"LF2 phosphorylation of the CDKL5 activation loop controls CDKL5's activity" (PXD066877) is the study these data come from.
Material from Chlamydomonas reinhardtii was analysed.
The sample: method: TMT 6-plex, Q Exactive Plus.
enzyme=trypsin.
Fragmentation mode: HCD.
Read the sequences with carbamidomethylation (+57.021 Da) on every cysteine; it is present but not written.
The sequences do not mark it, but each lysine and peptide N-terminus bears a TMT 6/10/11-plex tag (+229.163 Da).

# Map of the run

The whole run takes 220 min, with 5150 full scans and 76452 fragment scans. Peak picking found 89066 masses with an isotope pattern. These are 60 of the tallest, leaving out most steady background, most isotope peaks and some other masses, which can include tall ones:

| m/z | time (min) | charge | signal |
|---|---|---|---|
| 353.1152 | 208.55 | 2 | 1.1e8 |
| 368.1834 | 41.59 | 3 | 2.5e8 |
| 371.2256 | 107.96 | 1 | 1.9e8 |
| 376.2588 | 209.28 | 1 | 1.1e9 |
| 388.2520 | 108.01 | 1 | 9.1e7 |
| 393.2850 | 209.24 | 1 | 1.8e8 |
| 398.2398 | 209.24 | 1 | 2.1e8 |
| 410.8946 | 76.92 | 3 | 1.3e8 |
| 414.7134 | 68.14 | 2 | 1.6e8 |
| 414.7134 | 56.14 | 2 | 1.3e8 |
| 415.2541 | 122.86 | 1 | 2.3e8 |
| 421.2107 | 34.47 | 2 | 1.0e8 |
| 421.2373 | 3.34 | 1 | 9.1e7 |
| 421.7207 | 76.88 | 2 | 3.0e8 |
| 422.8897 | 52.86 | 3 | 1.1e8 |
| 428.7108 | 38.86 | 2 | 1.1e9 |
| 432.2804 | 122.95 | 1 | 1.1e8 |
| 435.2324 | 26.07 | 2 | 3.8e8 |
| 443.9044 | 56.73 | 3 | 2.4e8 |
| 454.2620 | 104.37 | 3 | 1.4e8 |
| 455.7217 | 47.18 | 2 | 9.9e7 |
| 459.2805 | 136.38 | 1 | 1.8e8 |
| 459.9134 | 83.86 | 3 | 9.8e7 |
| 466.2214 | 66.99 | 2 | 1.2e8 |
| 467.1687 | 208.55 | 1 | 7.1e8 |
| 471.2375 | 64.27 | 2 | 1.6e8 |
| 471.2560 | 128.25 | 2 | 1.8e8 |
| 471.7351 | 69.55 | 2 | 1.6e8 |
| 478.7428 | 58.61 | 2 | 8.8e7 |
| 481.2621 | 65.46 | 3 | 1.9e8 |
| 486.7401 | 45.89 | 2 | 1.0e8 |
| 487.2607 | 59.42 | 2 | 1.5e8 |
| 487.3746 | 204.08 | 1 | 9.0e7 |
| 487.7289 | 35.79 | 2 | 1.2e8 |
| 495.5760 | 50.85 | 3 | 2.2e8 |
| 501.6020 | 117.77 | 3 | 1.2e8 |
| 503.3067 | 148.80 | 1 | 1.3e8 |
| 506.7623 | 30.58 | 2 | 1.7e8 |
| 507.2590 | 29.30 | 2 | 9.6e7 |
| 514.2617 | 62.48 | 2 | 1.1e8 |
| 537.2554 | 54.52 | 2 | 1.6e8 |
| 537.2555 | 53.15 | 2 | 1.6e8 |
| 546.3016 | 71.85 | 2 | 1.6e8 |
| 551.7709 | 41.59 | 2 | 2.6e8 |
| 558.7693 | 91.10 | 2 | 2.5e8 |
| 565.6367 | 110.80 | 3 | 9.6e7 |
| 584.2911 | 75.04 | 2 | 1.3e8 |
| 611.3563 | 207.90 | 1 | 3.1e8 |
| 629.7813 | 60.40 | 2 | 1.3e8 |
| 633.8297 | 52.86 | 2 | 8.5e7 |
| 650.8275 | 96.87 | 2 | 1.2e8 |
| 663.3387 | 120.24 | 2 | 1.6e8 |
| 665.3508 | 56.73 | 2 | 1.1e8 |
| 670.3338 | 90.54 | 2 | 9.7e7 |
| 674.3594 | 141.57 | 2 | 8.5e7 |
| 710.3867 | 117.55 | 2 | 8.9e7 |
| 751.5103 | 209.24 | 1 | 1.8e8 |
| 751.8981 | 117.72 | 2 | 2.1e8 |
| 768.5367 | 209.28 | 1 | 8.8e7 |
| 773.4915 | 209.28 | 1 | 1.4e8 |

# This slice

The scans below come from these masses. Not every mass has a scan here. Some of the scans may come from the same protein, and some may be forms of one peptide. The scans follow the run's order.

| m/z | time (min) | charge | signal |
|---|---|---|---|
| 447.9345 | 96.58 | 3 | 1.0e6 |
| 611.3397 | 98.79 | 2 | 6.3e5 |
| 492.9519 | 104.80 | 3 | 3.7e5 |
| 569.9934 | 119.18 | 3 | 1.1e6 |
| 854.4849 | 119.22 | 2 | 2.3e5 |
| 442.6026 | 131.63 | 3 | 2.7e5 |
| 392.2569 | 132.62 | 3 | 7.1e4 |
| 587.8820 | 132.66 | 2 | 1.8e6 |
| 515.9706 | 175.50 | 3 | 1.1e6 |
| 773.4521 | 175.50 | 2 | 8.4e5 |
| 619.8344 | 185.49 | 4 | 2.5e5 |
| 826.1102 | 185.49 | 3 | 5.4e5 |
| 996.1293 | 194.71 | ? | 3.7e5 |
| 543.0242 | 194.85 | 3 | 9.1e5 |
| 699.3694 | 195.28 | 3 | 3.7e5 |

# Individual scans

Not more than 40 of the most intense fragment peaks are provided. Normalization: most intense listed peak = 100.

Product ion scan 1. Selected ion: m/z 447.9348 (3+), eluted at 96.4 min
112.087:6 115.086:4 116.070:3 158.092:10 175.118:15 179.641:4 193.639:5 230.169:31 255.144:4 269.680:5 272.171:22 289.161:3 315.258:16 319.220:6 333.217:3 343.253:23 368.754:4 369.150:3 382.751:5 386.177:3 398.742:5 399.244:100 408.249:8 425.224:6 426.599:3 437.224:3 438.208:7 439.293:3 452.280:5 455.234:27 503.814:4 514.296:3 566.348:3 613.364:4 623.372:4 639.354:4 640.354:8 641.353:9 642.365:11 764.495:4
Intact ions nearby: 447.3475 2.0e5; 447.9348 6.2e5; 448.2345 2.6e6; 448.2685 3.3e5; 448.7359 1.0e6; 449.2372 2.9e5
Marked peaks:
- immonium R-NH3, 112.087
- y1-NH3, 158.092
- y1, 175.118
- b1^2+, 193.639
- intact tag, 230.169
- y2-NH3, 255.144
- y2, 272.171
- prec-CH4SO^3+, 426.599
- y4, 514.296
- y5, 613.364
- b5-CH4SO, 764.495
Assignment: RM(+15.99)PVVIEPR
Confidence in the match: firm, 99%
Protein: Uncharacterized protein (CHLRE_09g392867v5, A0A2K3DCH9)

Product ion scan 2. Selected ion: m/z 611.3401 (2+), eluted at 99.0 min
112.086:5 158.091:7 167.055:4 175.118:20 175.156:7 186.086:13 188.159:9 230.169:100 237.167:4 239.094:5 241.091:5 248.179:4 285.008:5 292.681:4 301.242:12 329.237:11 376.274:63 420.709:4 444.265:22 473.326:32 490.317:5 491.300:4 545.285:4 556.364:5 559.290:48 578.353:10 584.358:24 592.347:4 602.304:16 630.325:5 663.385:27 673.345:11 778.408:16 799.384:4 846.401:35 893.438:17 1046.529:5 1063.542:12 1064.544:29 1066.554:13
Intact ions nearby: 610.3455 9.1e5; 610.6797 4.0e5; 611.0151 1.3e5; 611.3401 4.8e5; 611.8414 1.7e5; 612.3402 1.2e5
Marked peaks:
- intact tag, 230.169
- a1, 301.242
- b1, 329.237
- y1, 376.274
- b2, 444.265
- y2, 491.300
- b3, 559.290
- y3, 592.347
- b4, 630.325
- y4, 663.385
- y5, 778.408
- b6, 846.401
- y6, 893.438
Assignment: VDDATDK
Confidence in the match: firm, 99%
Protein: Uncharacterized protein (CHLRE_09g392867v5, A0A2K3DCH9)

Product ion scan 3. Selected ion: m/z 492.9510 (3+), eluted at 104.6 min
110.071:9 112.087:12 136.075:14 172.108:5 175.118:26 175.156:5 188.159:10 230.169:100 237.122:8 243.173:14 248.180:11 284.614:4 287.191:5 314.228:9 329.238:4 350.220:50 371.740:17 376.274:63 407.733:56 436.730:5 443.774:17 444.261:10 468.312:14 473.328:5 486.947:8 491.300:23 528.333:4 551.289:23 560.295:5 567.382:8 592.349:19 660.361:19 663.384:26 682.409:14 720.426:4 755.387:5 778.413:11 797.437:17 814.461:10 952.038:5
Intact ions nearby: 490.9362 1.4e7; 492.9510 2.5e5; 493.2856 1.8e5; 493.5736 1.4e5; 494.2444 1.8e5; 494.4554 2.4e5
Relative to scan 2, this peptide measures about 255.17 Da heavier. Recurring here: that scan's b1, y1, y2, y3, y4 and y5. Moved by the same mass: that scan's b3 to 814.461 (b5 here).
Marked peaks:
- immonium R-NH3, 112.087
- intact tag, 230.169
- b2^2+, 243.173
- b1, 329.238
- b4^2+, 350.220
- y1, 376.274
- b5^2+, 407.733
- b2-NH3, 468.312
- prec-H2O^3+, 486.947
- y2, 491.300
- b8^2+, 551.289
- b3-NH3, 567.382
- y3, 592.349
- y4, 663.384
- b4-NH3, 682.409
- y5, 778.413
- b5-NH3, 797.437
- b5, 814.461
Assignment: VRVDDATDK
Confidence in the match: firm, 99%
Protein: Uncharacterized protein (CHLRE_09g392867v5, A0A2K3DCH9)

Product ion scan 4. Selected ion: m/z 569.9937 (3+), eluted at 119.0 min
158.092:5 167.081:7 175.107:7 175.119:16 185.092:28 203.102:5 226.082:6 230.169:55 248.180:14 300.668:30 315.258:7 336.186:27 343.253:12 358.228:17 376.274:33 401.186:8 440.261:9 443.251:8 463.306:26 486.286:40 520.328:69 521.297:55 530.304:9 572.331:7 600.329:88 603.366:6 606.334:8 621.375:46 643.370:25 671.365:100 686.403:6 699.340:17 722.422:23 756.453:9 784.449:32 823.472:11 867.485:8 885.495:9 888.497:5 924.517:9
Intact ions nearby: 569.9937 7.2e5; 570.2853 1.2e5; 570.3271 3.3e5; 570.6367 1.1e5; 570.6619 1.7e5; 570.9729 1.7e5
Marked peaks:
- int(TT-CO), 175.107
- int(TT-H2O), 185.092
- int(TT), 203.102
- intact tag, 230.169
- b2, 358.228
- y1, 376.274
- y2, 463.306
- b3, 486.286
- y3, 520.328
- a4, 572.331
- b4, 600.329
- y4-H2O, 603.366
- y4, 621.375
- a5, 643.370
- b5, 671.365
- y5, 722.422
- a6, 756.453
- b6, 784.449
- y6, 823.472
- b7-H2O, 867.485
- b7, 885.495
- y7, 924.517
Assignment: GAQNALTTTTGSK
Confidence in the match: firm, 99%
Protein: Uncharacterized protein (CHLRE_09g392867v5, A0A2K3DCH9)

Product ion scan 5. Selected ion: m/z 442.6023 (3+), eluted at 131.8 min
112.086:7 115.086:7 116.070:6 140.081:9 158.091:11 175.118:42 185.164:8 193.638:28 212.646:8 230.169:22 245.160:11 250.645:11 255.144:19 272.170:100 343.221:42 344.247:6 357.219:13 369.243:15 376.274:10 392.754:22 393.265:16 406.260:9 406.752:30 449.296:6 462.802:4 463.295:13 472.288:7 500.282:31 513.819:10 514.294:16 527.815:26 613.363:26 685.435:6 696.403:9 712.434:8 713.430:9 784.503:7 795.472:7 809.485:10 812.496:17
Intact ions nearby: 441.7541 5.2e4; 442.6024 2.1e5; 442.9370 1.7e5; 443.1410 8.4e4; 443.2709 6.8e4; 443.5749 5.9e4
Relative to scan 1, this peptide measures about 16.00 Da lighter. Recurring here: scan 1's b1^2+, y1, y2, y4 and y5.
Marked peaks:
- immonium R-NH3, 112.086
- y1-NH3, 158.091
- y1, 175.118
- b1^2+, 193.638
- intact tag, 230.169
- b2-NH3^2+, 250.645
- y2-NH3, 255.144
- y2, 272.170
- b4^2+, 357.219
- b5^2+, 406.752
- b6^2+, 463.295
- b2-NH3, 500.282
- y4, 514.294
- b7^2+, 527.815
- y5, 613.363
- a4, 685.435
- b4-NH3, 696.403
- y6, 712.434
- b4, 713.430
- a5, 784.503
- b5-NH3, 795.472
- y7, 809.485
- b5, 812.496
Assignment: RMPVVIEPR
Confidence in the match: firm, 99%
Protein: Uncharacterized protein (CHLRE_09g392867v5, A0A2K3DCH9)

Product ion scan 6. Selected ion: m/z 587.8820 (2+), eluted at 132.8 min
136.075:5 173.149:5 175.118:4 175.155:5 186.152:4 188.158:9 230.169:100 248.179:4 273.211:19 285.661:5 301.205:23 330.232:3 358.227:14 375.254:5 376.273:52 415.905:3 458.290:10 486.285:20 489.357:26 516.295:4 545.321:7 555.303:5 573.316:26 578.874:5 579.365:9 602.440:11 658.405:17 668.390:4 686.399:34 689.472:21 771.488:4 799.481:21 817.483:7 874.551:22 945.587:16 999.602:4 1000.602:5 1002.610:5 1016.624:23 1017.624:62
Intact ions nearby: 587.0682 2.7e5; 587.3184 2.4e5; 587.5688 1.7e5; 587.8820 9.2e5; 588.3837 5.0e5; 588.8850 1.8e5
Marked peaks:
- intact tag, 230.169
- a1, 273.211
- b1, 301.205
- a2, 330.232
- b2, 358.227
- y1, 376.273
- a3, 458.290
- b3, 486.285
- y2, 489.357
- a4, 545.321
- b4-H2O, 555.303
- b4, 573.316
- prec-H2O^2+, 578.874
- prec-NH3^2+, 579.365
- y3, 602.440
- a5, 658.405
- b5-H2O, 668.390
- b5, 686.399
- y4, 689.472
- a6, 771.488
- b6, 799.481
- y6, 874.551
Assignment: AGQSLLK
Confidence in the match: firm, 99%
Protein: Uncharacterized protein (CHLRE_09g392867v5, A0A2K3DCH9)

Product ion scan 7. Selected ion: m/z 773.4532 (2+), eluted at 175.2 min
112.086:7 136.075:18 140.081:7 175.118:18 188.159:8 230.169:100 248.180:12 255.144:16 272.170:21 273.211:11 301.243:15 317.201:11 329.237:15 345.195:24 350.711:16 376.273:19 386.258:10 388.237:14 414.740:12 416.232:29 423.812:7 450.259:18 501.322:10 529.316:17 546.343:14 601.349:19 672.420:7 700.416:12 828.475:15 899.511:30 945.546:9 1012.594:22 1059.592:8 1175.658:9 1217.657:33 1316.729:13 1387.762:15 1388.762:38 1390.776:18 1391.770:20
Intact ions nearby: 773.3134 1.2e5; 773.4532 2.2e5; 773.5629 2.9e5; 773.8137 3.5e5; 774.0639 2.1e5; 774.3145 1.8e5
Marked peaks:
- immonium R-NH3, 112.086
- immonium Y, 136.075
- y1, 175.118
- intact tag, 230.169
- y2-NH3, 255.144
- y2, 272.170
- a1, 301.243
- b1, 329.237
- b2, 386.258
- b4, 601.349
- a5, 672.420
- b5, 700.416
- b6, 828.475
- b7, 899.511
- y8, 945.546
- b8, 1012.594
- y9, 1059.592
- b9, 1175.658
- y11, 1217.657
Assignment: VGTNVQALYVPR
Confidence in the match: firm, 99%
Protein: Uncharacterized protein (CHLRE_09g392867v5, A0A2K3DCH9)

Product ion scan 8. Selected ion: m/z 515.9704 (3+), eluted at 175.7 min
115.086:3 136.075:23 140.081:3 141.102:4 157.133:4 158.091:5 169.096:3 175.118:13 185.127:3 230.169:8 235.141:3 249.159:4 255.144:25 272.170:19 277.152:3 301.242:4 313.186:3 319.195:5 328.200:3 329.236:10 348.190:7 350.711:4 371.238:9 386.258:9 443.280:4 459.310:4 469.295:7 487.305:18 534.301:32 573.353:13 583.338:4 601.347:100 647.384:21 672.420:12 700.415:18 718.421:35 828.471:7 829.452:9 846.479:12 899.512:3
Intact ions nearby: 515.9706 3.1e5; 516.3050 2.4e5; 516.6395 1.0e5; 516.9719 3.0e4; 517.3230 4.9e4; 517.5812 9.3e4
The same neutral mass as scan 7, in a different charge state and at about the same time. Shared peaks include that scan's b1, b2, b4, b5, b6, b7, y1 and y2.
Marked peaks:
- immonium Y, 136.075
- int(AL-CO), 157.133
- y1-NH3, 158.091
- y1, 175.118
- int(AL), 185.127
- intact tag, 230.169
- int(LY-CO), 249.159
- y2-NH3, 255.144
- y2, 272.170
- int(LY), 277.152
- a1, 301.242
- int(QAL), 313.186
- b1, 329.236
- int(ALY), 348.190
- y3, 371.238
- b2, 386.258
- a3, 459.310
- b3-H2O, 469.295
- b3, 487.305
- y4, 534.301
- a4, 573.353
- b4-H2O, 583.338
- b4, 601.347
- y5, 647.384
- a5, 672.420
- b5, 700.415
- y6, 718.421
- b6, 828.471
- y7-NH3, 829.452
- y7, 846.479
- b7, 899.512
Assignment: VGTNVQALYVPR
Confidence in the match: firm, 99%
Protein: Uncharacterized protein (CHLRE_09g392867v5, A0A2K3DCH9)

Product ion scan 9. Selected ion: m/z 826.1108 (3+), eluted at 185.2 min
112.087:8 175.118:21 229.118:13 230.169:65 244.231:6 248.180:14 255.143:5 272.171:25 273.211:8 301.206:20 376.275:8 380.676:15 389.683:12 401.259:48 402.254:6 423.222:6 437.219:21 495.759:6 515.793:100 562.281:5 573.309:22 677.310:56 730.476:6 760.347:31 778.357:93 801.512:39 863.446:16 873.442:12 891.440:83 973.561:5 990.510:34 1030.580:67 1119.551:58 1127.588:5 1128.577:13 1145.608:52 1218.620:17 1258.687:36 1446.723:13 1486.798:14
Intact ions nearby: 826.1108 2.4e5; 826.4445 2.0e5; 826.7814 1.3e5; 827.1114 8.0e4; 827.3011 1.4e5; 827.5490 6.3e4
Marked peaks:
- immonium R-NH3, 112.087
- y1, 175.118
- int(VE), 229.118
- intact tag, 230.169
- y2-NH3, 255.143
- y2, 272.171
- a1, 273.211
- b1, 301.206
- y5^2+, 401.259
- b2, 402.254
- y8^2+, 515.793
- b3, 562.281
- y9^2+, 573.309
- b4, 677.310
- y4, 730.476
- b5-H2O, 760.347
- b5, 778.357
- y5, 801.512
- a6, 863.446
- b6, 891.440
- y7, 973.561
- b7, 990.510
- y8, 1030.580
- b8, 1119.551
- y9-H2O, 1127.588
- y9-NH3, 1128.577
- y9, 1145.608
- b9, 1218.620
- y10, 1258.687
- b11, 1446.723
- y12, 1486.798
Assignment: ATCDTIVEVLN(+0.98)GGDATKPR
Confidence in the match: firm, 99%
Protein: Uncharacterized protein (CHLRE_09g392867v5, A0A2K3DCH9)

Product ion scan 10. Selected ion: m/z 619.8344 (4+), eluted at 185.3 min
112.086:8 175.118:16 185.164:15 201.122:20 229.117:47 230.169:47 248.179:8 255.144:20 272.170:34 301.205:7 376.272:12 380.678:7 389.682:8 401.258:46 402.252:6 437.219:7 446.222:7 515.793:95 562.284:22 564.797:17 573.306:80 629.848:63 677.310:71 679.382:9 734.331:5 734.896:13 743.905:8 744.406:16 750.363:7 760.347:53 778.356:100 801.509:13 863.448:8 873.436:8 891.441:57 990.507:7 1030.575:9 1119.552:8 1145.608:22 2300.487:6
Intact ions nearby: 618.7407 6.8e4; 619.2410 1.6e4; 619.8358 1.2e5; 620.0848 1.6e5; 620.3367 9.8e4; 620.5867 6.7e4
Same neutral mass as scan 9, in a different charge state and at about the same time. Shared peaks include scan 9's y1, y2, y5, y5^2+, y8, y8^2+, y9 and y9^2+.
Marked peaks:
- immonium R-NH3, 112.086
- y1, 175.118
- int(VE-CO), 201.122
- int(VE), 229.117
- intact tag, 230.169
- y2-NH3, 255.144
- y2, 272.170
- b1, 301.205
- y5^2+, 401.258
- b2, 402.252
- y8^2+, 515.793
- b3, 562.284
- y9-NH3^2+, 564.797
- y9^2+, 573.306
- y10^2+, 629.848
- b4, 677.310
- y11^2+, 679.382
- y12-H2O^2+, 734.896
- y12^2+, 743.905
- a5, 750.363
- b5-H2O, 760.347
- b5, 778.356
- y5, 801.509
- a6, 863.448
- b6-H2O, 873.436
- b6, 891.441
- b7, 990.507
- y8, 1030.575
- b8, 1119.552
- y9, 1145.608
Assignment: ATCDTIVEVLN(+0.98)GGDATKPR
Confidence in the match: firm, 99%
Protein: Uncharacterized protein (CHLRE_09g392867v5, A0A2K3DCH9)

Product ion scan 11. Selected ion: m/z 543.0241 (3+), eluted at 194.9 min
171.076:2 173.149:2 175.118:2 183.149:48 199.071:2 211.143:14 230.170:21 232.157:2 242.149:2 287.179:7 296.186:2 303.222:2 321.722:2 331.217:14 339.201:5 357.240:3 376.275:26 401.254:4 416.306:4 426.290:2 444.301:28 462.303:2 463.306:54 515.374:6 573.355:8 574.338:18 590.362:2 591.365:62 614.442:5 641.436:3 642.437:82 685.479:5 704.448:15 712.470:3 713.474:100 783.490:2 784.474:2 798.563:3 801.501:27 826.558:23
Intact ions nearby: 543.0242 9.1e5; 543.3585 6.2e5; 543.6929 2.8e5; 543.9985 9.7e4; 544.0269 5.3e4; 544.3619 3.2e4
Marked peaks:
- int(LP-CO), 183.149
- int(LP), 211.143
- intact tag, 230.170
- y2^2+, 232.157
- int(IQ), 242.149
- y3-H2O^2+, 287.179
- y3^2+, 296.186
- a1, 303.222
- b1, 331.217
- int(PIQ), 339.201
- y1, 376.275
- y5^2+, 401.254
- a2, 416.306
- b2-H2O, 426.290
- b2, 444.301
- y2, 463.306
- a3, 515.374
- y3-H2O, 573.355
- y3-NH3, 574.338
- y3, 591.365
- a4, 614.442
- b4, 642.437
- a5, 685.479
- y4, 704.448
- b5, 713.474
- y5-H2O, 783.490
- y5-NH3, 784.474
- a6, 798.563
- y5, 801.501
- b6, 826.558
Assignment: TIVVALPIQSK
Confidence in the match: firm, 99%
Protein: Uncharacterized protein (CHLRE_09g392867v5, A0A2K3DCH9)

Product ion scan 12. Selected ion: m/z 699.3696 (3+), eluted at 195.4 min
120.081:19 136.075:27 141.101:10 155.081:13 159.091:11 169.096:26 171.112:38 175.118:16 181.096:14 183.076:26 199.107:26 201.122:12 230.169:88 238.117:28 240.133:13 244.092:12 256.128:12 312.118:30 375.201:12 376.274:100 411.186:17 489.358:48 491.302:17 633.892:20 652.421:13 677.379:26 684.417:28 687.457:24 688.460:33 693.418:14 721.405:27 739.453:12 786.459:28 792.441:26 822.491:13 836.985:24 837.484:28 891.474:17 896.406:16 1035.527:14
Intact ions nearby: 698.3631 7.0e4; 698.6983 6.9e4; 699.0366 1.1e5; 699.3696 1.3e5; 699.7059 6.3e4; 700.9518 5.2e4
Marked peaks:
- immonium Y, 136.075
- immonium W, 159.091
- intact tag, 230.169
- int(AGD), 244.092
- y1, 376.274
- y2, 491.302
- y3, 677.379
- b5, 721.405
- b6, 792.441
- y5, 891.474
- b9, 1035.527
Assignment: LGASYAAGDAVDVWDK
Confidence in the match: good, 90%
Protein: Uncharacterized protein (CHLRE_09g392867v5, A0A2K3DCH9)

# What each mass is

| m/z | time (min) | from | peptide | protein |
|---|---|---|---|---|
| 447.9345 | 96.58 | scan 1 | RM(+15.99)PVVIEPR | Uncharacterized protein (A0A2K3DCH9) |
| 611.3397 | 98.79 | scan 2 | VDDATDK | Uncharacterized protein (A0A2K3DCH9) |
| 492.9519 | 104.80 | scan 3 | VRVDDATDK | Uncharacterized protein (A0A2K3DCH9) |
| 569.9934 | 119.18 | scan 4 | GAQNALTTTTGSK | Uncharacterized protein (A0A2K3DCH9) |
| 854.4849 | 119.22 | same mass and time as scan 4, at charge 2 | GAQNALTTTTGSK | Uncharacterized protein (A0A2K3DCH9) |
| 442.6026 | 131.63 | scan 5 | RMPVVIEPR | Uncharacterized protein (A0A2K3DCH9) |
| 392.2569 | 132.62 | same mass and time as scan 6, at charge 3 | AGQSLLK | Uncharacterized protein (A0A2K3DCH9) |
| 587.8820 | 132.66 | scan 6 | AGQSLLK | Uncharacterized protein (A0A2K3DCH9) |
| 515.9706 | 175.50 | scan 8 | VGTNVQALYVPR | Uncharacterized protein (A0A2K3DCH9) |
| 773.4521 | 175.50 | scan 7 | VGTNVQALYVPR | Uncharacterized protein (A0A2K3DCH9) |
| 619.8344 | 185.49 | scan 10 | ATCDTIVEVLN(+0.98)GGDATKPR | Uncharacterized protein (A0A2K3DCH9) |
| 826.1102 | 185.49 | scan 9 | ATCDTIVEVLN(+0.98)GGDATKPR | Uncharacterized protein (A0A2K3DCH9) |
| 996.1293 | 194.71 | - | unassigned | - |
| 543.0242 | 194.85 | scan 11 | TIVVALPIQSK | Uncharacterized protein (A0A2K3DCH9) |
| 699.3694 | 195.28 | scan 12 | LGASYAAGDAVDVWDK | Uncharacterized protein (A0A2K3DCH9) |

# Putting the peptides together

- Scans 1, 2, 3, 4, 5, 6, 7, 8, 9, 10, 11 and 12: 9 peptides of Uncharacterized protein (CHLRE_09g392867v5, A0A2K3DCH9). These scans cover residues 1395-1413, 1664-1676, 1908-1918, 2333-2339, 2400-2408, 2680-2695 and 2711-2731 of its 4389 residues.